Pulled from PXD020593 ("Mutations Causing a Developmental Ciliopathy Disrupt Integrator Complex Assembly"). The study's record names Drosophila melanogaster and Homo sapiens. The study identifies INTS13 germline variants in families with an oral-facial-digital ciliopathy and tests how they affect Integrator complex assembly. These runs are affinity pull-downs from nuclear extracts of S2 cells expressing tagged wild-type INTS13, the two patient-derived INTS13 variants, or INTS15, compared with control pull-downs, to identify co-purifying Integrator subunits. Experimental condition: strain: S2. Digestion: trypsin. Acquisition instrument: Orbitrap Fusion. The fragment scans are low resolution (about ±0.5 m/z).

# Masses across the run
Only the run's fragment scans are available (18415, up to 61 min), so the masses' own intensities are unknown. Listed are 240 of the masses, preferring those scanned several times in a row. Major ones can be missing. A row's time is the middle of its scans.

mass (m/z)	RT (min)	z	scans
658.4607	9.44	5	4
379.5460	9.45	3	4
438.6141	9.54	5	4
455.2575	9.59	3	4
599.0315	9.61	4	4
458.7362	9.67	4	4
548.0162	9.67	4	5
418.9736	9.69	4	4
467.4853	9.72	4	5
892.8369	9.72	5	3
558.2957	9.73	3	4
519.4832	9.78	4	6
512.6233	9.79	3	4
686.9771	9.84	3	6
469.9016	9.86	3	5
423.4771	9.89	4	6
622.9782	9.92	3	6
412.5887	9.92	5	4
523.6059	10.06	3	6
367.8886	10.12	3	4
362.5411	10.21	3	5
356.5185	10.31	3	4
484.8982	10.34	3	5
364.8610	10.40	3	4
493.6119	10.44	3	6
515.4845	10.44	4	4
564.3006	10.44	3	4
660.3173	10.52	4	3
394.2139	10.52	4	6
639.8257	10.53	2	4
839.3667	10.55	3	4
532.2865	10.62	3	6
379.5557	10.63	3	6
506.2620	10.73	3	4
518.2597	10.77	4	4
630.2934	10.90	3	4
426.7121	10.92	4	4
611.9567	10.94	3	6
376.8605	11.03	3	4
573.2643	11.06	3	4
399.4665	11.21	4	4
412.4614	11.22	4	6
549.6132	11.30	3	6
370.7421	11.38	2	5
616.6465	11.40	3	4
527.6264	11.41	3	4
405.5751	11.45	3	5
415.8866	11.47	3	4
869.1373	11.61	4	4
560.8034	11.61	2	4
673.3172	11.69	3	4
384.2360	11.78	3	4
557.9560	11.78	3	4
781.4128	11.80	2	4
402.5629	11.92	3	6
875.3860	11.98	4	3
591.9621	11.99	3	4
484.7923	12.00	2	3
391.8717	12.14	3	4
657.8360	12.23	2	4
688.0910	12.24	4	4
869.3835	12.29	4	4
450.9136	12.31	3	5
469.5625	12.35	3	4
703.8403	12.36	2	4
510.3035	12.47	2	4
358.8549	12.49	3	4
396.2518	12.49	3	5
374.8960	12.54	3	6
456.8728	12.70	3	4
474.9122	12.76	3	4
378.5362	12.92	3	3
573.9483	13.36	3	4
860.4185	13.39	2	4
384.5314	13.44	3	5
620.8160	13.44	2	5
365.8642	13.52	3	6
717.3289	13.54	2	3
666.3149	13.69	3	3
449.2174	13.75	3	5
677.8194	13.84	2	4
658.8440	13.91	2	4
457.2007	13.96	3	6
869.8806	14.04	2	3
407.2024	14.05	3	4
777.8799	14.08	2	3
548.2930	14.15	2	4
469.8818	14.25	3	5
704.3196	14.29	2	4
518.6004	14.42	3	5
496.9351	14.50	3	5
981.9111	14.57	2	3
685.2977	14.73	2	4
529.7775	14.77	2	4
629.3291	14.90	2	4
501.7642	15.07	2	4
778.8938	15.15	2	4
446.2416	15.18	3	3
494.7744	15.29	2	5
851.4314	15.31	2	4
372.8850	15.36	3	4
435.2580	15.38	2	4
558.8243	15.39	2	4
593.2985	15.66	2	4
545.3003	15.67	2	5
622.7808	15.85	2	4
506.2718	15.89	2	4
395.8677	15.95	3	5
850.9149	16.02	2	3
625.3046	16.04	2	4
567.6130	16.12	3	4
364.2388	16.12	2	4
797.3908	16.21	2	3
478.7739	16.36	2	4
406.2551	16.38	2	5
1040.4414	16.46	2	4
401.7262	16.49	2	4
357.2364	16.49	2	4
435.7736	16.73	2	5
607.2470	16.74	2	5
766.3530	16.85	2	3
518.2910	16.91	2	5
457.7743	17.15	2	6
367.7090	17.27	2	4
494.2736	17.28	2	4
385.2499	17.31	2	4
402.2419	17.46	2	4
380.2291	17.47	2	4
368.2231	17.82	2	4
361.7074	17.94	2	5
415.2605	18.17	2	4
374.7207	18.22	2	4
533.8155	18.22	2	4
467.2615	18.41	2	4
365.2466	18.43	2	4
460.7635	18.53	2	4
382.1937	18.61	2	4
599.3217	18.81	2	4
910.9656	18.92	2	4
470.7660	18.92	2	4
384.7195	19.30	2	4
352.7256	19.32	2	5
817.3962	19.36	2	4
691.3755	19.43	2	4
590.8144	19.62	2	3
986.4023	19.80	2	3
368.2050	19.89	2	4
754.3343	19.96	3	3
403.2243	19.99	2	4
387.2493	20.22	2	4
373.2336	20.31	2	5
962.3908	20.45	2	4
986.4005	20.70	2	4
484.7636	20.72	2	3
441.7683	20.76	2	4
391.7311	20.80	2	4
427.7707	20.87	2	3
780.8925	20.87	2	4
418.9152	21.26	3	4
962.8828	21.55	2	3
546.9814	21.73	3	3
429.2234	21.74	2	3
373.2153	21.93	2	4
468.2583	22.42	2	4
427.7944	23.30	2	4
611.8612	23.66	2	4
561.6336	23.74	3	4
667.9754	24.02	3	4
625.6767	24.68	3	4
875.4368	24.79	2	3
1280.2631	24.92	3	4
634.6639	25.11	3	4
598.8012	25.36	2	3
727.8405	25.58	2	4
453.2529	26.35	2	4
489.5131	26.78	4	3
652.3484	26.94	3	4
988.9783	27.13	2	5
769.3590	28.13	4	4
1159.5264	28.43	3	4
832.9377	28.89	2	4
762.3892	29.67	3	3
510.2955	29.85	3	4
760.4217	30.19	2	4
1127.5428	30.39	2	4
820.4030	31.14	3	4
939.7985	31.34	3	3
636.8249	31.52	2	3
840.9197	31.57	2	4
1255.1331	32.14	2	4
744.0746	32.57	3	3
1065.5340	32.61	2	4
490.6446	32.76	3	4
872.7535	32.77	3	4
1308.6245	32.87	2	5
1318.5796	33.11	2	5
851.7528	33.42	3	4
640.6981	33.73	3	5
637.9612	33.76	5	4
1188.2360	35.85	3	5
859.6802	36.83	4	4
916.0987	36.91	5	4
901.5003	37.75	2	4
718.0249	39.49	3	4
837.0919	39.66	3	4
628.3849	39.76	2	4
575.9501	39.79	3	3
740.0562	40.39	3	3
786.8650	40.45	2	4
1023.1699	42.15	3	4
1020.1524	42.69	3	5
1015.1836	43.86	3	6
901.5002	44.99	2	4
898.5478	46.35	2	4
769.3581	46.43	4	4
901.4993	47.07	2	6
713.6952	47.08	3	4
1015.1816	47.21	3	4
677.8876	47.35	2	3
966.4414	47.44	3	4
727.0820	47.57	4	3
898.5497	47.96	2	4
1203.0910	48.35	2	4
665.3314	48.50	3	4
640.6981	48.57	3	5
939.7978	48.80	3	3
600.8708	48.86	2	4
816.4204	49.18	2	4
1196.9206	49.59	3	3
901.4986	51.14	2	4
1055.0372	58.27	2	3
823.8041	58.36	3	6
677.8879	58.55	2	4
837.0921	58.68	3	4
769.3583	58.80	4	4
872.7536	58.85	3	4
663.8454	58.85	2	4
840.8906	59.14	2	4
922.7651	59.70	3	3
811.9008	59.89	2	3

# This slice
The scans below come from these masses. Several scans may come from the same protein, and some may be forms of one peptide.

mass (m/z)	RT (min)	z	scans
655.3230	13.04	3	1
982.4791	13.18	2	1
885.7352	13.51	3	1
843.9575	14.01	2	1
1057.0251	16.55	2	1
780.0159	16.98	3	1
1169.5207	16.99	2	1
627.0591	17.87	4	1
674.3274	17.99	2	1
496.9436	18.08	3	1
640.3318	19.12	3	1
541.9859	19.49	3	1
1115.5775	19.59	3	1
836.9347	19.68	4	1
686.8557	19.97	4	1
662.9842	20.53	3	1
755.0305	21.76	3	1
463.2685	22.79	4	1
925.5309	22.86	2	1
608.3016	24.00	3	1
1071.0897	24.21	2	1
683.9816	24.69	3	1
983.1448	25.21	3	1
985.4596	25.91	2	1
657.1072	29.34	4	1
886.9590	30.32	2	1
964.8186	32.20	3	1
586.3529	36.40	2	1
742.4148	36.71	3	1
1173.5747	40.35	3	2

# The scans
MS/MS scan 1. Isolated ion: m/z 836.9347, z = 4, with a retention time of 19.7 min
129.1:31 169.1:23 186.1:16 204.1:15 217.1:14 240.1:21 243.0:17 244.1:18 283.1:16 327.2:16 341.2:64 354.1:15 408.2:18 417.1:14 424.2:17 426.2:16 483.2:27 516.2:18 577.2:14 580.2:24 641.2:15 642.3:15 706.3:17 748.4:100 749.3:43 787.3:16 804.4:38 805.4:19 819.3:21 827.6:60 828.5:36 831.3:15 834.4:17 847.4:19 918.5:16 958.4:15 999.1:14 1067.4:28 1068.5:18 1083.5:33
Proposed peptide: SEEAVKPPTQPGQPAATPAGQEPASAVPAPAAPPK
Certainty: 90%
Source protein: Brahma-associated protein 111kD (Bap111, Q9BIW6)
What each peak is: y2 +PK at 244.1; y3 +P at 341.2; y5 +AA at 483.2; y6 +P at 580.2; y8 +PA at 748.4; y9 +V at 847.4; y9^2 at 424.2; y10 +A at 918.5; b2 +SE at 217.1; b4 +EA at 417.1; b5 +V at 516.2; b10 at 1067.4; b20^2 at 958.4; y1-18 at 129.1; y8 13C at 749.3; b10 13C at 1068.5

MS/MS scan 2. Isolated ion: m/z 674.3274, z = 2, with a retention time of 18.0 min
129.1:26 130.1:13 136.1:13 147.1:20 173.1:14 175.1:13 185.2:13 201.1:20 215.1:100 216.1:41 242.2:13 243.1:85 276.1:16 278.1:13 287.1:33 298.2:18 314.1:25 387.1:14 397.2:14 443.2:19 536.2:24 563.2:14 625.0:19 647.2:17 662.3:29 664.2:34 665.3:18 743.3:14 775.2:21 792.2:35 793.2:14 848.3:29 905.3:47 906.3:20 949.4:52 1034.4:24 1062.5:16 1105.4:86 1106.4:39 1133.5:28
Proposed peptide: LEAELQQMEEK
Certainty: 99%
Source protein: Brahma-associated protein 111kD (Bap111, Q9BIW6)
What each peak is: y1 +K at 147.1; y2 +E at 276.1; y4 +ME at 536.2; y5 +Q at 664.2; y6 +Q at 792.2; y7 +L at 905.3; y8 +E at 1034.4; y9 +A at 1105.4; b2 +LE at 243.1; b3 +A at 314.1; b4 +E at 443.2; y1-18 at 129.1; y3-18 at 387.1; y5-17 at 647.2; y6-17 at 775.2; a2 at 215.1; y6 13C at 793.2; y7 13C at 906.3; y9 13C at 1106.4

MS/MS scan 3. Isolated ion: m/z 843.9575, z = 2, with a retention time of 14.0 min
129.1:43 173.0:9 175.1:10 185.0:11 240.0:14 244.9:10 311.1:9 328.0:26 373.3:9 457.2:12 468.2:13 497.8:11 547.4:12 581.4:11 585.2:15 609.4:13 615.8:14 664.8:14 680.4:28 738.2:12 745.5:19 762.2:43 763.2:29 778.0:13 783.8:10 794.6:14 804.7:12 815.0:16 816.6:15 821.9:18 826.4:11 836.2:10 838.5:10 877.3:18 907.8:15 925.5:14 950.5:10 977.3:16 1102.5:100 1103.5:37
Proposed peptide: VLDEKPKDPVVYER
Certainty: 99%
Source protein: Serrate RNA effector molecule homolog (Ars2, Q9V9K7)
What each peak is: y1 +R at 175.1; y6 at 762.2; y7 +D at 877.3; y9 +PK at 1102.5; y10^2 +K at 615.8; y11^2 +E at 680.4; y12^2 +D at 738.2; b3 +VLD at 328.0; b4 +E at 457.2; b5 +K at 585.2; b8 +PKD at 925.5; a2 at 185.0; y9 13C at 1103.5

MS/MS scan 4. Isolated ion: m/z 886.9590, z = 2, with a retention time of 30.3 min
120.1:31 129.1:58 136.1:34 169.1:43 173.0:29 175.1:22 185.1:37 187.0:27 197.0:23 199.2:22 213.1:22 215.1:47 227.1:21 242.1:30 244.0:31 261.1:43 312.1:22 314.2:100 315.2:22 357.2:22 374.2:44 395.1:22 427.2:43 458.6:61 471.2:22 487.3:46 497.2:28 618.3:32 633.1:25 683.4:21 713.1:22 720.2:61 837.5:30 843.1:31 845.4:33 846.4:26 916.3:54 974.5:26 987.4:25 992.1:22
Proposed peptide: VDVLQDEENLMLLNK
Certainty: 99%
Source protein: GH10162p (Sou, Q9W2N5)
What each peak is: y2 +NK at 261.1; y3 +L at 374.2; y4 +L at 487.3; y5 +M at 618.3; y7 +NL at 845.4; y8 +E at 974.5; y14^2 at 837.5; b2 +VD at 215.1; b3 +V at 314.2; b4 +L at 427.2; y1-18 at 129.1; y3-17 at 357.2; b2-18 at 197.0; a2 at 187.0

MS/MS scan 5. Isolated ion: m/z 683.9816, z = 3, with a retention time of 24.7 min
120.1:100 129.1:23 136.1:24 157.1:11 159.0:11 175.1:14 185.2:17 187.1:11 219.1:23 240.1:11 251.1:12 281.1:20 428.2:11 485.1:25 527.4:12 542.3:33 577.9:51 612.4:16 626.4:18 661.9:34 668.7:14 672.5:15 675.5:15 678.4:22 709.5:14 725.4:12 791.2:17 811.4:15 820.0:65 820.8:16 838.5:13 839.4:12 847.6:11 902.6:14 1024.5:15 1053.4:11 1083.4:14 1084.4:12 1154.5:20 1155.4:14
Proposed peptide: RLIGYHDLDAPANSDMFD
Certainty: 99%
Source protein: Serrate RNA effector molecule homolog (Ars2, Q9V9K7)
What each peak is: y2 +FD at 281.1; b7^2 at 428.2; b8^2 +L at 485.1; b9 +D at 1083.4; b9^2 at 542.3; b10 +A at 1154.5; b10^2 at 577.9; b11^2 +P at 626.4; b12^2 +A at 661.9; b15^2 +NSD at 820.0; a1 at 129.1; Imm-F at 120.1; Imm-Y at 136.1; b9 13C at 1084.4; b10 13C at 1155.4

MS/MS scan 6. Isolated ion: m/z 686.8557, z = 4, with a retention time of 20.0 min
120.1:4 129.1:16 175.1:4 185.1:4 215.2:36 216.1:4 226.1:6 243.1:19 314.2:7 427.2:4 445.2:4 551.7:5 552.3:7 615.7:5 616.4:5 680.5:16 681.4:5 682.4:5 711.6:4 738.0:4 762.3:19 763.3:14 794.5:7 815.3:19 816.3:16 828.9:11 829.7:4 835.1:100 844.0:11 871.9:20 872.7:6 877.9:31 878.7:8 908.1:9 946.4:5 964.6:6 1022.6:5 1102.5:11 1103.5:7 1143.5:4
Against scan 3, this peptide measures about 1057.49 Da heavier. Shared peaks include that scan's y1, y6, y9, y11^2 and y12^2.
Proposed peptide: LEGGTDEDLKVLDEKPKDPVVYER
Certainty: 99%
Source protein: Serrate RNA effector molecule homolog (Ars2, Q9V9K7)
What each peak is: y1 +R at 175.1; y6 at 762.3; y9 +PKD at 1102.5; y9^2 at 551.7; y11^2 +EK at 680.5; y12^2 +D at 738.0; y13^2 +L at 794.5; y14^2 +V at 844.0; y15^2 +K at 908.1; y16^2 +L at 964.6; y23^3 at 877.9; b2 +LE at 243.1; y22-18^3 at 828.9; y23-18^3 at 871.9; a2 at 215.2; y22^3 or y14-18^2 at 835.1; y9 13C at 1103.5

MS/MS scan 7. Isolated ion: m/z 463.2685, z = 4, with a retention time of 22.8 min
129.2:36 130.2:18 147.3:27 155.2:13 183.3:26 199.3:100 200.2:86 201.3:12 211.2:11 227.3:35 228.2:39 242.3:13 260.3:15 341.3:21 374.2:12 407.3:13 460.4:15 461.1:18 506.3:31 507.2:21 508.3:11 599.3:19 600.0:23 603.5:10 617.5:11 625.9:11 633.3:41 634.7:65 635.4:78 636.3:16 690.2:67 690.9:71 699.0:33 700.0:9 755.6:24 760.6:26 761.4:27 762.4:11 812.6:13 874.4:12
Proposed peptide: LLNLQAGEHLKPEFLK
Certainty: 99%
Source protein: Glutathione S-transferase D1 (GstD1, P20432)
What each peak is: y1 +K at 147.3; y2 +L at 260.3; y3 +F at 407.3; y5 +PE at 633.3; y6 +K at 761.4; y7 +L at 874.4; y8^2 +H at 506.3; y10^2 +GE at 599.3; y11^2 +A at 634.7; y12^2 +Q at 699.0; y13^2 +L at 755.6; y14^2 +N at 812.6; b2 +LL at 227.3; b3 +N at 341.3; y1-18 at 129.2; y2-18 at 242.3; y11-18^2 at 625.9; a2 at 199.3; y6 13C at 762.4

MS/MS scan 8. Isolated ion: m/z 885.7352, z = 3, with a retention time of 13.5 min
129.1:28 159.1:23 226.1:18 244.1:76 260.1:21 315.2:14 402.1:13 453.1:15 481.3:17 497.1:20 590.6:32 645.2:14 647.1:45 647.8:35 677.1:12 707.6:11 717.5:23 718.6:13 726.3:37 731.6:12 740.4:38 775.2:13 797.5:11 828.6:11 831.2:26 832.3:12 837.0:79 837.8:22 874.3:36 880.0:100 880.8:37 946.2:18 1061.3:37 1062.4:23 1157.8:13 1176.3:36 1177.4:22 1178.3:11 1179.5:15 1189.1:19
Proposed peptide: KPVRPVNSDGENWDDDDAENSAPK
Certainty: 99%
Source protein: Serrate RNA effector molecule homolog (Ars2, Q9V9K7)
What each peak is: y2 +PK at 244.1; y3 +A at 315.2; y4 +S at 402.1; y6 +EN at 645.2; y8 +DA at 831.2; y9 +D at 946.2; y10 +D at 1061.3; y11 +D at 1176.3; b2 +KP at 226.1; b4 +VR at 481.3; b6 +PV at 677.1; b9^2 +NSD at 497.1; b11 +GE at 1179.5; b11^2 at 590.6; b12^2 +N at 647.1; b13^2 +W at 740.4; b13-18^2 at 731.6; prec-18^3 at 880.0; Imm-W at 159.1; y8 13C at 832.3; y10 13C at 1062.4; y11 13C at 1177.4

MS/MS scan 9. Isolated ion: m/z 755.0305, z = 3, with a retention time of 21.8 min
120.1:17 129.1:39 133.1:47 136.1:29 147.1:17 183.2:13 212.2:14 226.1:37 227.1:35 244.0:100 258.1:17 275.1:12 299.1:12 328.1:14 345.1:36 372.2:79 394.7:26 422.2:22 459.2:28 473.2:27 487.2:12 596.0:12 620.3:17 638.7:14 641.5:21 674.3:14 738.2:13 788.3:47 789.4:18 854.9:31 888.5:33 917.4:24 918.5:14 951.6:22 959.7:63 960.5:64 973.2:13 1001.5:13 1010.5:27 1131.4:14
Proposed peptide: DQTPIFTHSNYGNPAFTPQK
Certainty: 99%
Source protein: Brahma-associated protein 111kD (Bap111, Q9BIW6)
What each peak is: y1 +K at 147.1; y2 +Q at 275.1; y3 +P at 372.2; y4 +T at 473.2; y5 +F at 620.3; y7 +PA at 788.3; y7^2 at 394.7; y15^2 at 854.9; y17^2 +PI at 960.5; b2 +DQ at 244.0; b3 +T at 345.1; b13^2 at 738.2; y1-18 at 129.1; y2-17 at 258.1; y18-18^2 at 1001.5; b2-18 at 226.1; b3-17 at 328.1; y18^2 or b9-17 at 1010.5; Imm-F at 120.1; Imm-Y at 136.1; y7 13C at 789.4

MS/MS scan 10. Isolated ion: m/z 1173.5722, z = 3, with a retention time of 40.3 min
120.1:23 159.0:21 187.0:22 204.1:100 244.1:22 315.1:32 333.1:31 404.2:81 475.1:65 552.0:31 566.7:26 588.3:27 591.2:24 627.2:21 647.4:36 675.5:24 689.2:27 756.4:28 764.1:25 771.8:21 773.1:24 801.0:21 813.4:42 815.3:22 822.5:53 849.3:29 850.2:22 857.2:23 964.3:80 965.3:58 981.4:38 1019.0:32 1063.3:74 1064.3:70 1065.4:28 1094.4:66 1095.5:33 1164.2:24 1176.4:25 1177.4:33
Proposed peptide: WNNHQSTLISVFDTLLENETLVDC[+57.0215]TLAAEGK
Certainty: 99%
Source protein: Longitudinals lacking protein, isoforms A/B/D/L (lola, Q7KQZ4)
What each peak is: y2 +GK at 204.1; y3 +E at 333.1; y4 +A at 404.2; y5 +A at 475.1; y6 +L at 588.3; y7 +T at 689.2; y8 +C[+57.0215] at 849.3; y9 +D at 964.3; y10 +V at 1063.3; y11 +L at 1176.4; b4 at 552.0; b8 at 981.4; b9 +I at 1094.4; b10^2 +S at 591.2; b13^2 +VFD at 771.8; b14^2 +T at 822.5; y2-17 at 187.0; Imm-F at 120.1; Imm-W at 159.0; y9 13C at 965.3; b9 13C at 1095.5

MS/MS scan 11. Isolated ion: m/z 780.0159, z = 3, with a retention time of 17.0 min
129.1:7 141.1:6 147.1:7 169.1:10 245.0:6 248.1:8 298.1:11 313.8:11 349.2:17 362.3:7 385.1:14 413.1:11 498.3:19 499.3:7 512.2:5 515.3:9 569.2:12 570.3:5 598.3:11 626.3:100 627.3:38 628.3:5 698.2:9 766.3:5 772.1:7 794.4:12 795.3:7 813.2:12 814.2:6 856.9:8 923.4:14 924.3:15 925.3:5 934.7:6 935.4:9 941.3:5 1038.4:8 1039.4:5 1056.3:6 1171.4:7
Proposed peptide: RIDIQPAEDEDDQDEGYTTK
Certainty: 99%
Source protein: Brahma-associated protein 111kD (Bap111, Q9BIW6)
What each peak is: y1 +K at 147.1; y2 +T at 248.1; y3 +T at 349.2; y4 +Y at 512.2; y5 +G at 569.2; y6 +E at 698.2; y7 +D at 813.2; y8 +Q at 941.3; y9 +D at 1056.3; y10 +D at 1171.4; y15^2 at 856.9; b3 +RID at 385.1; b4 +I at 498.3; b5 +Q at 626.3; b5^2 at 313.8; b6^2 +P at 362.3; b7 +A at 794.4; y8-17 at 924.3; a5 at 598.3; a7 at 766.3; b8 or y8-18 at 923.4; b4 13C at 499.3; y5 13C at 570.3; b5 13C at 627.3; y7 13C at 814.2; y8-17 13C at 925.3

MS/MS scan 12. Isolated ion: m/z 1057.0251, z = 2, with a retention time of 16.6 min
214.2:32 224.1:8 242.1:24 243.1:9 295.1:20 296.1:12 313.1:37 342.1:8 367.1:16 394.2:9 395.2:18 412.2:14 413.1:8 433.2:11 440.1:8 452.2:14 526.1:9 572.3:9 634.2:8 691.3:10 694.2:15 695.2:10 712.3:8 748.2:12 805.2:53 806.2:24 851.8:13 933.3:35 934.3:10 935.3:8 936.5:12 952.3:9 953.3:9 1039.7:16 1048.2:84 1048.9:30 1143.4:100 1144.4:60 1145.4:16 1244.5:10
Proposed peptide: QIAVGGQGSATPLQGGGGGSGGGSR
Certainty: 99%
Source protein: Brahma-associated protein 111kD (Bap111, Q9BIW6)
What each peak is: y5 at 433.2; y8 +GGS at 634.2; y9 +G at 691.3; y10 +G at 748.2; y11 +G at 805.2; y12 +Q at 933.3; y14 +PL at 1143.4; y14^2 at 572.3; y15 +T at 1244.5; y21^2 at 851.8; y23^2 +AV at 936.5; b2 +QI at 242.1; b3 +A at 313.1; b4 +V at 412.2; b6 +GG at 526.1; b2-18 at 224.1; b3-18 at 295.1; b4-18 at 394.2; b4-17 at 395.2; b5-17 at 452.2; b8-17 at 694.2; b11-18 at 952.3; a2 at 214.2; prec-18^2 at 1048.2; prec-17^2 at 1048.9; y11 13C at 806.2; y12 13C at 934.3; y14 13C at 1144.4

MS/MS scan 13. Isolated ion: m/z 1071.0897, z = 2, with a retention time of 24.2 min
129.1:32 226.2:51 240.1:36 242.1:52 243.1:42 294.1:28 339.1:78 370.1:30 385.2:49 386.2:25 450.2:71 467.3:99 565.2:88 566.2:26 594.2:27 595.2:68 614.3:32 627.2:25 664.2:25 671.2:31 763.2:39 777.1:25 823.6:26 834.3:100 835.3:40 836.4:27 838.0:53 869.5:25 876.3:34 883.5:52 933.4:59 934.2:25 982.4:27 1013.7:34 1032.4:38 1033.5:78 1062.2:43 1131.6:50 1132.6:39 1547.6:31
Proposed peptide: PQLQKPAPAFAGTAVVN[+0.9840]GVFK
Certainty: 95%
Source protein: Peroxiredoxin 2 (Prx2, Q9V3P0)
What each peak is: y2 +FK at 294.1; y4 +GV at 450.2; y5 +N[+0.9840] at 565.2; y6 +V at 664.2; y8 +AV at 834.3; y17^2 at 838.0; b2 +PQ at 226.2; b3 +L at 339.1; b4 +Q at 467.3; b5 +K at 595.2; y1-18 at 129.1; b11-18 at 1131.6; y7 or b7 at 763.2; prec-18^2 at 1062.2; y5 13C at 566.2; y8 13C at 835.3; b11-18 13C at 1132.6

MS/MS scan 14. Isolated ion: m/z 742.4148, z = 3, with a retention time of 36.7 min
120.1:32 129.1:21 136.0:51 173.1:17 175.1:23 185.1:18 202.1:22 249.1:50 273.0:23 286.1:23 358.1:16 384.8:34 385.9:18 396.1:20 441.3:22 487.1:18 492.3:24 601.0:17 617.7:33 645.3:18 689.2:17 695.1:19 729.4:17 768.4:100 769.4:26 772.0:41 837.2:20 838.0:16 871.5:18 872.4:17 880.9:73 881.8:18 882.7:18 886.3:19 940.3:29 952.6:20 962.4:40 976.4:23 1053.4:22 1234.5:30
Proposed peptide: NSALSVVVNAGC[+57.0215]TALPALLNIK
Certainty: 90%
Source protein: GH10162p (Sou, Q9W2N5)
What each peak is: y4 at 487.1; y7 +PAL at 768.4; y7^2 at 384.8; y8^2 +L at 441.3; y9 +A at 952.6; y10 +T at 1053.4; b2 +NS at 202.1; b3 +A at 273.0; b15^2 at 729.4; y1-18 at 129.1; b2-17 at 185.1; a4 at 358.1; y7 13C at 769.4

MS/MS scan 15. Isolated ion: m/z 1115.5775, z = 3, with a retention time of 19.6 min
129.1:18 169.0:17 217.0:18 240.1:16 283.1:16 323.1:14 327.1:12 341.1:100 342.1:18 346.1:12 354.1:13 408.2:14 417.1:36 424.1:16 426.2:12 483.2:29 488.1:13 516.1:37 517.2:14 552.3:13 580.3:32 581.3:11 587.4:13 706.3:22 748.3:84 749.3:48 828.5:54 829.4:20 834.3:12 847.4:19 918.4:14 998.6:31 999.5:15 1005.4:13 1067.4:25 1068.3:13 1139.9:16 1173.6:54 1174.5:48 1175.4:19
The same neutral mass as scan 1, at another charge and at about the same time. Recurring here: that scan's b10, y3, y5, y6, y8, y9, y9^2 and y10.
Proposed peptide: SEEAVKPPTQPGQPAATPAGQEPASAVPAPAAPPK
Certainty: 90%
Source protein: Brahma-associated protein 111kD (Bap111, Q9BIW6)
What each peak is: y3 +PPK at 341.1; y5 +AA at 483.2; y6 +P at 580.3; y8 +PA at 748.3; y9 +V at 847.4; y9^2 at 424.1; y10 +A at 918.4; y11 +S at 1005.4; y13 +PA at 1173.6; y13^2 at 587.4; y18^2 at 828.5; y22^2 at 998.6; y25^2 +PGQ at 1139.9; b2 +SE at 217.0; b3 +E at 346.1; b4 +A at 417.1; b5 +V at 516.1; b10 at 1067.4; y1-18 at 129.1; y3-18 or b6^2 at 323.1; b5 13C at 517.2; y6 13C at 581.3; y8 13C at 749.3; b10 13C at 1068.3; y13 13C at 1174.5

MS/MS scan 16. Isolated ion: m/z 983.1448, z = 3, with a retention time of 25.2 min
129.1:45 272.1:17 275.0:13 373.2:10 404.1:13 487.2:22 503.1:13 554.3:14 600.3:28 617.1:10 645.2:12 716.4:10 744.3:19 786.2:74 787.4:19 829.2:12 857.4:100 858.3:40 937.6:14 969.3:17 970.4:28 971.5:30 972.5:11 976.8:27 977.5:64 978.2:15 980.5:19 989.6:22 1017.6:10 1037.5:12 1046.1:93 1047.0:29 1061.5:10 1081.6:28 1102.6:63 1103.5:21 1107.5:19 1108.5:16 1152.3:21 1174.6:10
Proposed peptide: KINC[+57.0215]EVIGC[+57.0215]STDSQFTHLAWINTPR
Certainty: 99%
Source protein: Peroxiredoxin 2 (Prx2, Q9V3P0)
What each peak is: y2 +PR at 272.1; y3 +T at 373.2; y4 +N at 487.2; y5 +I at 600.3; y8 +LAW at 970.4; y9 +H at 1107.5; y9^2 at 554.3; y16^2 at 937.6; y17^2 +C[+57.0215] at 1017.6; y19^2 +IG at 1102.6; y20^2 +V at 1152.3; b5 at 645.2; b6 +V at 744.3; b17^2 at 989.6; b19^2 +LA at 1081.6; b20^2 +W at 1174.6; b17-18^2 at 980.5; y13^2 or y6 at 786.2; y7 or b7 at 857.4; y18^2 or b18^2 at 1046.1; y9 13C at 1108.5

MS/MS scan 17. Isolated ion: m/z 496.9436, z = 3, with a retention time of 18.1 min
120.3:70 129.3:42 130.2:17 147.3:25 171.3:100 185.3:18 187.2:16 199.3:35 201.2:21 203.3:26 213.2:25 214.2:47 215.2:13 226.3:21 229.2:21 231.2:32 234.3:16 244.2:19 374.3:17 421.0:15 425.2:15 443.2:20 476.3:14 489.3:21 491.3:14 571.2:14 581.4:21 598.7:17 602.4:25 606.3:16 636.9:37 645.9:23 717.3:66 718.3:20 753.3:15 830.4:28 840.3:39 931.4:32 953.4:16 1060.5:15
Proposed peptide: VVETETIDLDKVK
Certainty: 99%
Source protein: Serrate RNA effector molecule homolog (Ars2, Q9V9K7)
What each peak is: y1 +K at 147.3; y3 +KV at 374.3; y4 +D at 489.3; y5 +L at 602.4; y6 +D at 717.3; y7 +I at 830.4; y8 +T at 931.4; y9 +E at 1060.5; y10^2 +T at 581.4; y11^2 +E at 645.9; b2 +VV at 199.3; y2-17 at 229.2; y11-18^2 at 636.9; a2 at 171.3; prec-18^3 at 491.3; y6 13C at 718.3

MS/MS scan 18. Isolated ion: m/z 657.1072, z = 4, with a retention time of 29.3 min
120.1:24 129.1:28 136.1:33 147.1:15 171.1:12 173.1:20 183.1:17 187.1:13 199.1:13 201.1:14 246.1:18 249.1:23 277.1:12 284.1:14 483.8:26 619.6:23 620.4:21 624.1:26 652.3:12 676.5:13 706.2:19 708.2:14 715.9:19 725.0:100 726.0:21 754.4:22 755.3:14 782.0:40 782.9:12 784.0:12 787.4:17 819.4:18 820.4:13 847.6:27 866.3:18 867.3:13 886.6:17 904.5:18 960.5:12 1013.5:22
Proposed peptide: YLEATQLIMNPIVESVRPLHSSK
Certainty: 90%
Source protein: THO complex subunit 2 (tho2, E2QCS8)
What each peak is: y1 +K at 147.1; y12^2 at 676.5; y13^2 +P at 725.0; y13^3 at 483.8; y14^2 +N at 782.0; y15^2 +M at 847.6; y17^2 +LI at 960.5; y21^3 at 784.0; b2 +YL at 277.1; b6 at 706.2; b7 +L at 819.4; y1-18 at 129.1; a2 at 249.1; y16^2 or a8 at 904.5; Imm-Y at 136.1

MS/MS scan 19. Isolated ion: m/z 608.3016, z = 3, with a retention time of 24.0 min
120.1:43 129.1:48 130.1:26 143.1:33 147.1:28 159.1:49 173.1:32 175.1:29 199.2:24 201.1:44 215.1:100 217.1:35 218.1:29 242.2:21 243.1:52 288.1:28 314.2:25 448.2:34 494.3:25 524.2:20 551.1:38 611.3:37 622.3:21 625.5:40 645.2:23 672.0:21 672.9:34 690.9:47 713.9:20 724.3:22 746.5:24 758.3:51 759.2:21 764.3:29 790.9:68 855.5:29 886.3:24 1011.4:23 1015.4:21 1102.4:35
Compared with scan 2, this peptide measures about 475.24 Da heavier. Recurring here: that scan's b2, b3 and y1. Moved by the same mass: scan 2's y4 to 1011.4 (y8 here).
Proposed peptide: LEAELQQMEEKFEAK
Certainty: 99%
Source protein: Brahma-associated protein 111kD (Bap111, Q9BIW6)
What each peak is: y1 +K at 147.1; y4 +FEA at 494.3; y5 +K at 622.3; y8 +MEE at 1011.4; y11^2 +LQQ at 690.9; y13^2 +AE at 790.9; y14^2 +E at 855.5; b2 +LE at 243.1; b3 +A at 314.2; y1-18 at 129.1; y12-18^2 at 746.5; a2 at 215.1; Imm-F at 120.1

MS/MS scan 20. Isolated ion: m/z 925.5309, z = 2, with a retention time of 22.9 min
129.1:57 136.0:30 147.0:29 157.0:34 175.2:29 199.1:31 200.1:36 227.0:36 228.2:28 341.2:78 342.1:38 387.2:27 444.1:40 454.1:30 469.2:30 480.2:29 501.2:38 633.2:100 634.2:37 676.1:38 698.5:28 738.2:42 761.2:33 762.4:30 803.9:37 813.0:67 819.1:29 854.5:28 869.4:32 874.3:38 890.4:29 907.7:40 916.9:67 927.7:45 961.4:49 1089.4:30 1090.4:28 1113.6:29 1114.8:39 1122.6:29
Same neutral mass as scan 7, in a different charge state and at about the same time. The peaks in common include scan 7's b2, b3, y1, y5, y6 and y7.
Proposed peptide: LLNLQAGEHLKPEFLK
Certainty: 99%
Source protein: Glutathione S-transferase D1 (GstD1, P20432)
What each peak is: y1 +K at 147.0; y5 at 633.2; y6 +K at 761.2; y7 +L at 874.3; y15^2 at 869.4; b2 +LL at 227.0; b3 +N at 341.2; b4 +L at 454.1; b10 at 1089.4; y9-18 at 1122.6; a2 at 199.1; y5 13C at 634.2

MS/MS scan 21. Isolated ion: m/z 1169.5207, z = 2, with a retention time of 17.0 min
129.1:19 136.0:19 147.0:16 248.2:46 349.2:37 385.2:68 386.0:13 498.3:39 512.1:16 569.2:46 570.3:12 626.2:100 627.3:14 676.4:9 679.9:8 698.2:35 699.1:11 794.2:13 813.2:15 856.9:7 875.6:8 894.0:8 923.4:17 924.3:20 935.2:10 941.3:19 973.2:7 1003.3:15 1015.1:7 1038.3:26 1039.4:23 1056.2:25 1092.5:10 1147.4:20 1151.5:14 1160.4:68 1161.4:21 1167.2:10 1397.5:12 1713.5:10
The same neutral mass as scan 11, in a different charge state and at about the same time. Recurring here: that scan's y3, y4, y5, y6, y7, y8, y9 and y15^2.
Proposed peptide: RIDIQPAEDEDDQDEGYTTK
Certainty: 99%
Source protein: Brahma-associated protein 111kD (Bap111, Q9BIW6)
What each peak is: y1 +K at 147.0; y2 +T at 248.2; y3 +T at 349.2; y4 +Y at 512.1; y5 +G at 569.2; y6 +E at 698.2; y7 +D at 813.2; y8 +Q at 941.3; y9 +D at 1056.2; y15^2 at 856.9; b3 +RID at 385.2; b4 +I at 498.3; b5 +Q at 626.2; b7 +PA at 794.2; b8 +E at 923.4; b12 at 1397.5; y8-17 at 924.3; a1 or y1-18 at 129.1; b9 or y9-18 at 1038.3; prec-18^2 at 1160.4; Imm-Y at 136.0; y5 13C at 570.3; b5 13C at 627.3; y6 13C at 699.1

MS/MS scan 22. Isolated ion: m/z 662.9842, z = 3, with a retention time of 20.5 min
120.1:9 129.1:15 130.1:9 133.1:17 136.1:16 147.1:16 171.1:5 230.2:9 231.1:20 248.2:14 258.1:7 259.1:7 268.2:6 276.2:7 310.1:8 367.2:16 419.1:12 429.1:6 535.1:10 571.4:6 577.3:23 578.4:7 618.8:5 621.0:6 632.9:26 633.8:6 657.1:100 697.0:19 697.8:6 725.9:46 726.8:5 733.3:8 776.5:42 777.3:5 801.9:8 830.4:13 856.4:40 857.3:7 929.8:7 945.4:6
Proposed peptide: QFC[+57.0215]TGEYRPDGVPIGYK
Certainty: 99%
Source protein: Peptidyl-prolyl cis-trans isomerase (Dmel\CG17266, Q4V5H1)
What each peak is: y1 +K at 147.1; y2 +Y at 310.1; y3 +G at 367.2; y5 +PI at 577.3; y7 +GV at 733.3; y9 +PD at 945.4; y11^2 +YR at 632.9; y13^2 +GE at 725.9; y14^2 +T at 776.5; y15^2 +C[+57.0215] at 856.4; y15^3 at 571.4; y16^2 +F at 929.8; b2 +QF at 276.2; y1-18 at 129.1; b2-18 at 258.1; b3-17 at 419.1; b10-18^2 at 618.8; b12-18^2 at 697.0; b14-18^2 at 801.9; a2 at 248.2; b15-18^2 or y8-18 at 830.4; prec-18^3 at 657.1; Imm-F at 120.1; Imm-Y at 136.1; y5 13C at 578.4

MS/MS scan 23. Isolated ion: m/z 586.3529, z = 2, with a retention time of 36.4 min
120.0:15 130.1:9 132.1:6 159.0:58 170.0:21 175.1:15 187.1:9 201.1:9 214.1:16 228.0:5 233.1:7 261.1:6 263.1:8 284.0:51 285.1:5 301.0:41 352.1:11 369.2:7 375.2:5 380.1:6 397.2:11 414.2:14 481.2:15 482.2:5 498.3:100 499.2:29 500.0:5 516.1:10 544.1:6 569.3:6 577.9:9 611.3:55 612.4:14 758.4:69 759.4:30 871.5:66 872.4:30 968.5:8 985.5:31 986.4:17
Proposed peptide: WNLFIPLLR
Certainty: 99%
Source protein: THO complex subunit 2 (tho2, E2QCS8)
What each peak is: y1 +R at 175.1; y4 +PLL at 498.3; y5 +I at 611.3; y6 +F at 758.4; y7 +L at 871.5; y8 +N at 985.5; b2 +WN at 301.0; b3 +L at 414.2; y4-17 at 481.2; y8-17 at 968.5; b2-17 at 284.0; b3-17 at 397.2; b4-17 at 544.1; Imm-F at 120.0; y4-17 13C at 482.2; y4 13C at 499.2; y5 13C at 612.4; y6 13C at 759.4; y7 13C at 872.4; y8 13C at 986.4

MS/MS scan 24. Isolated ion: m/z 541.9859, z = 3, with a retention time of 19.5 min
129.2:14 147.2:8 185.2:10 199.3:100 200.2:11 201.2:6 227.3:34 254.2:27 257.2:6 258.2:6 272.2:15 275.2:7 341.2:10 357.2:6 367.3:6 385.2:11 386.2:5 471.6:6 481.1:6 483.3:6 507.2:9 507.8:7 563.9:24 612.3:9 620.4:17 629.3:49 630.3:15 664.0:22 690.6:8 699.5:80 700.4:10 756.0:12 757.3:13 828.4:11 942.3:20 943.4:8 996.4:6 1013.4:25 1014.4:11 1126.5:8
Proposed peptide: LIASLLANAKPQEQK
Certainty: 99%
Source protein: Polyadenylate-binding protein (pAbp, P21187)
What each peak is: y1 +K at 147.2; y2 +Q at 275.2; y5 +PQE at 629.3; y6 +K at 757.3; y7 +A at 828.4; y8 +N at 942.3; y8^2 at 471.6; y9 +A at 1013.4; y9^2 at 507.2; y10 +L at 1126.5; y10^2 at 563.9; y11^2 +L at 620.4; y12^2 +S at 664.0; y13^2 +A at 699.5; y14^2 +I at 756.0; b2 +LI at 227.3; b4 +AS at 385.2; y2-18 at 257.2; y5-17 at 612.3; y9-17 at 996.4; y13-18^2 at 690.6; b4-18 at 367.3; a2 at 199.3; a4 at 357.2; y5 13C at 630.3; y8 13C at 943.4; y9 13C at 1014.4

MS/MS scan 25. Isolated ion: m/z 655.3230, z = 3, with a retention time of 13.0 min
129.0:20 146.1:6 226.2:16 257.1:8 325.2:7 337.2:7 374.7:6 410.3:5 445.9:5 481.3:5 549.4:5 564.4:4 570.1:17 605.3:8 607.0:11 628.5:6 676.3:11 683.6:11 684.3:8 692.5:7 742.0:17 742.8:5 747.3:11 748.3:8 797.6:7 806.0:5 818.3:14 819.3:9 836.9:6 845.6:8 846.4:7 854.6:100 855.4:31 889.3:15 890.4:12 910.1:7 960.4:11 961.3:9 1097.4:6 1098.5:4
Proposed peptide: GAQPQVQGTHAAAAAANNMR
Certainty: 99%
Source protein: Polyadenylate-binding protein (pAbp, P21187)
What each peak is: y5 at 605.3; y6 +A at 676.3; y7 +A at 747.3; y8 +A at 818.3; y9 +A at 889.3; y10 +A at 960.4; y11 +H at 1097.4; y11^2 at 549.4; y13^2 +GT at 628.5; y14^2 +Q at 692.5; y15^2 +V at 742.0; y16^2 +Q at 806.0; y17^2 +P at 854.6; y17^3 at 570.1; b2 +GA at 129.0; b3 +Q at 257.1; y14-18^2 at 683.6; b4-17 at 337.2; y8 13C at 819.3; y10 13C at 961.3; y11 13C at 1098.5

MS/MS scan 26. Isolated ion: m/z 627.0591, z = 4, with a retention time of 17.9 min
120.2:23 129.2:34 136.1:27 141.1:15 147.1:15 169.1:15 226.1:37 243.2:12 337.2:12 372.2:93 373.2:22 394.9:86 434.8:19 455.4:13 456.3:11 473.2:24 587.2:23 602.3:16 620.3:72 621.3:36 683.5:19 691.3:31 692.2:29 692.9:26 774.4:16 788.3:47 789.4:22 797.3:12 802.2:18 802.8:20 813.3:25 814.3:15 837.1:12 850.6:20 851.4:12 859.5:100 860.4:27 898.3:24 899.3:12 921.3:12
Compared with scan 9, this peptide measures about 242.14 Da heavier. Recurring here: that scan's y1, y3, y4, y5, y7 and y7^2. Moved by the same mass, divided by the ion's charge: that scan's b3 to 587.2 (b5 here), b13^2 to 859.5 (b15^2 here).
Proposed peptide: NKDQTPIFTHSNYGNPAFTPQK
Certainty: 99%
Source protein: Brahma-associated protein 111kD (Bap111, Q9BIW6)
What each peak is: y1 +K at 147.1; y3 +PQ at 372.2; y4 +T at 473.2; y5 +F at 620.3; y6 +A at 691.3; y7 +P at 788.3; y7^2 at 394.9; b2 +NK at 243.2; b5 +DQT at 587.2; b7 +PI at 797.3; b14^2 at 802.8; b15^2 +N at 859.5; y5-18 at 602.3; b12-18^2 at 683.5; b15-18^2 at 850.6; Imm-F at 120.2; Imm-Y at 136.1; y3 13C at 373.2; y5 13C at 621.3; y7 13C at 789.4

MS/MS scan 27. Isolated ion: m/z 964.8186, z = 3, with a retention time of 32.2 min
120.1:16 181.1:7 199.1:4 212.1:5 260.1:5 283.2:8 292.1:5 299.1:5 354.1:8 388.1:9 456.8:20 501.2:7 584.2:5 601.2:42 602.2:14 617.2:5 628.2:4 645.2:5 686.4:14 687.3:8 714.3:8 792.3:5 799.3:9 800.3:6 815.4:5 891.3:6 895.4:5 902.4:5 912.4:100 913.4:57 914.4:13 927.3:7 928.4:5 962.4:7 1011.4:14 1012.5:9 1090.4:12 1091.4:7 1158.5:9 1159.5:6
Proposed peptide: MQQLGQIYQPNAASGFFVPTLPSNQR
Certainty: 99%
Source protein: Polyadenylate-binding protein (pAbp, P21187)
What each peak is: y5 at 601.2; y6 +L at 714.3; y7 +T at 815.4; y8 +P at 912.4; y8^2 at 456.8; y9 +V at 1011.4; y10 +F at 1158.5; y17^2 at 902.4; b2 +MQ at 260.1; b3 +Q at 388.1; b4 +L at 501.2; b6 +GQ at 686.4; b7 +I at 799.3; b8 +Y at 962.4; b9 +Q at 1090.4; y5-17 at 584.2; y8-17 at 895.4; Imm-F at 120.1; y5 13C at 602.2; b6 13C at 687.3; b7 13C at 800.3; y8 13C at 913.4; y9 13C at 1012.5; b9 13C at 1091.4; y10 13C at 1159.5

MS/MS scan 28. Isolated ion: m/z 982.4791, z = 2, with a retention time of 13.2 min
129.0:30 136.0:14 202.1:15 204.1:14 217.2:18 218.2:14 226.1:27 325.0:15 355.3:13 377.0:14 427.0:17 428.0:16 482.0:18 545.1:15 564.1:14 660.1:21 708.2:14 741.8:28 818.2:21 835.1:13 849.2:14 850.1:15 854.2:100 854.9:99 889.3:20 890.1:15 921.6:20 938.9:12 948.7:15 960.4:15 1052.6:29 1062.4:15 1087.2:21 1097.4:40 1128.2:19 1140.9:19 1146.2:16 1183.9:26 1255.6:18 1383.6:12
Same neutral mass as scan 25, in a different charge state and at about the same time. Recurring here: that scan's b2, y8, y9, y10, y11, y15^2 and y17^2.
Proposed peptide: GAQPQVQGTHAAAAAANNMR
Certainty: 90%
Source protein: Polyadenylate-binding protein (pAbp, P21187)
What each peak is: y8 at 818.2; y9 +A at 889.3; y10 +A at 960.4; y11 +H at 1097.4; y13 +GT at 1255.6; y14 +Q at 1383.6; y15^2 +V at 741.8; y17^2 +PQ at 854.2; b2 +GA at 129.0; b5 +QPQ at 482.0; b12 at 1146.2; b6-17 at 564.1; b9-18 at 849.2; b9-17 at 850.1

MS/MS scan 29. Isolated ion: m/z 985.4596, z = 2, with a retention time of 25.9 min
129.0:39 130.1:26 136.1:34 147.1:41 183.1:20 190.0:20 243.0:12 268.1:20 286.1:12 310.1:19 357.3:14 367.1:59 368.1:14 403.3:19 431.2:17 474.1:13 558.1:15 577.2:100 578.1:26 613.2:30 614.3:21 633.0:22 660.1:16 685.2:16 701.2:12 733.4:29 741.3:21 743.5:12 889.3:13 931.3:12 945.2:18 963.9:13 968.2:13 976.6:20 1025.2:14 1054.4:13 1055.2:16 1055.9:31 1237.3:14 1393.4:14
Relative to scan 22, the neutral mass is about 17.03 Da lighter. The peaks in common include scan 22's y1, y2, y3, y5, y7 and y11^2.
Proposed peptide: [-17.0265]-QFC[+57.0215]TGEYRPDGVPIGYK
Certainty: 99%
Source protein: Peptidyl-prolyl cis-trans isomerase (Dmel\CG17266, Q4V5H1)
What each peak is: y1 +K at 147.1; y2 +Y at 310.1; y3 +G at 367.1; y5 +PI at 577.2; y7 +GV at 733.4; y11^2 at 633.0; b8 at 1025.2; b10 +PD at 1237.3; b12 +GV at 1393.4; y1-18 at 129.0; prec-18^2 at 976.6; Imm-Y at 136.1; y3 13C at 368.1; y5 13C at 578.1

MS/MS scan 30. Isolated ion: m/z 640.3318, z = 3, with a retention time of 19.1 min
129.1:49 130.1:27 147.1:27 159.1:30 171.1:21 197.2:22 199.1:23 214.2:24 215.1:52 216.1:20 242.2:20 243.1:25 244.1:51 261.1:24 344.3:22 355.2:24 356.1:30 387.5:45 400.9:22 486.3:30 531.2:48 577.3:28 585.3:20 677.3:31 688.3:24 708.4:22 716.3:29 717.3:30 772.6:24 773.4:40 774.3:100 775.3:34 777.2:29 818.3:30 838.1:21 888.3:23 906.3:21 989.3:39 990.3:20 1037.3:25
Proposed peptide: IKDNSVSSVGSEMVIEPK
Certainty: 90%
Source protein: Longitudinals lacking protein, isoforms A/B/D/L (lola, Q7KQZ4)
What each peak is: y1 +K at 147.1; y2 +P at 244.1; y4 +IE at 486.3; y5 +V at 585.3; y9 at 989.3; b2 +IK at 242.2; b14^2 at 717.3; b15^2 +I at 774.3; y1-18 at 129.1; y3-18 at 355.2; y3-17 at 356.1; b14-18^2 at 708.4; a2 at 214.2; y6 or a7 at 716.3; y9 13C at 990.3

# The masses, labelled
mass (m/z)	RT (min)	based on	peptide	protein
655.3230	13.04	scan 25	GAQPQVQGTHAAAAAANNMR	pAbp
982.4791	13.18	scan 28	GAQPQVQGTHAAAAAANNMR	pAbp
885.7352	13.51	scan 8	KPVRPVNSDGENWDDDDAENSAPK	Ars2
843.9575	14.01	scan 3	VLDEKPKDPVVYER	Ars2
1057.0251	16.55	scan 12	QIAVGGQGSATPLQGGGGGSGGGSR	Bap111
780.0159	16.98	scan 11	RIDIQPAEDEDDQDEGYTTK	Bap111
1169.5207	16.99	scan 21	RIDIQPAEDEDDQDEGYTTK	Bap111
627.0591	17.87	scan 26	NKDQTPIFTHSNYGNPAFTPQK	Bap111
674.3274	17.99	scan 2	LEAELQQMEEK	Bap111
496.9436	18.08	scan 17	VVETETIDLDKVK	Ars2
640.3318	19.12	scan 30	IKDNSVSSVGSEMVIEPK	lola
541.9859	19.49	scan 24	LIASLLANAKPQEQK	pAbp
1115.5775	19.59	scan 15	SEEAVKPPTQPGQPAATPAGQEPASAVPAPAAPPK	Bap111
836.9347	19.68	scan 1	SEEAVKPPTQPGQPAATPAGQEPASAVPAPAAPPK	Bap111
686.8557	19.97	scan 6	LEGGTDEDLKVLDEKPKDPVVYER	Ars2
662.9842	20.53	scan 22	QFC[+57.0215]TGEYRPDGVPIGYK	Peptidyl-prolyl cis-trans isomerase (Q4V5H1)
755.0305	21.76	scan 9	DQTPIFTHSNYGNPAFTPQK	Bap111
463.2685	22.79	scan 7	LLNLQAGEHLKPEFLK	GstD1
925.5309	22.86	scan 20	LLNLQAGEHLKPEFLK	GstD1
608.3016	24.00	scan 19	LEAELQQMEEKFEAK	Bap111
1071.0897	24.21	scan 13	PQLQKPAPAFAGTAVVN[+0.9840]GVFK	Prx2
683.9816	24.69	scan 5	RLIGYHDLDAPANSDMFD	Ars2
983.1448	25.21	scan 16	KINC[+57.0215]EVIGC[+57.0215]STDSQFTHLAWINTPR	Prx2
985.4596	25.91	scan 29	[-17.0265]-QFC[+57.0215]TGEYRPDGVPIGYK	Peptidyl-prolyl cis-trans isomerase (Q4V5H1)
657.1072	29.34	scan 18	YLEATQLIMNPIVESVRPLHSSK	tho2
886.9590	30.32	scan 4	VDVLQDEENLMLLNK	Sou
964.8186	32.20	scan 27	MQQLGQIYQPNAASGFFVPTLPSNQR	pAbp
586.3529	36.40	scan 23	WNLFIPLLR	tho2
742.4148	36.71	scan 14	NSALSVVVNAGC[+57.0215]TALPALLNIK	Sou
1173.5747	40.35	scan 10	WNNHQSTLISVFDTLLENETLVDC[+57.0215]TLAAEGK	lola

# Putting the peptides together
- Scans 1, 2, 9, 11, 12, 15, 19, 21 and 26: 7 peptides of Brahma-associated protein 111kD (Bap111, Q9BIW6). These scans cover residues 9-33, 46-67, 195-214, 266-280 and 354-388 of its 749 residues.
- Scans 3, 5, 6, 8 and 17: 5 peptides of Serrate RNA effector molecule homolog (Ars2, Q9V9K7). These scans cover residues 263-286, 319-342, 492-504 and 926-943 of its 943 residues.
- Scans 4 and 14: 2 peptides of GH10162p (Sou, Q9W2N5). These scans cover residues 141-155 and 320-341 of its 432 residues.
- Scans 10 and 30: 2 peptides of Longitudinals lacking protein, isoforms A/B/D/L (lola, Q7KQZ4). These scans cover residues 11-41 and 368-385 of its 787 residues.
- Scans 13 and 16: 2 peptides of Peroxiredoxin 2 (Prx2, Q9V3P0). These scans cover residues 2-22 and 63-87 of its 194 residues.
- Scans 18 and 23: 2 peptides of THO complex subunit 2 (tho2, E2QCS8). These scans cover residues 284-292 and 914-936 of its 1642 residues.
- Scans 24, 25, 27 and 28: 3 peptides of Polyadenylate-binding protein (pAbp, P21187). These scans cover residues 385-410, 469-488 and 555-569 of its 634 residues.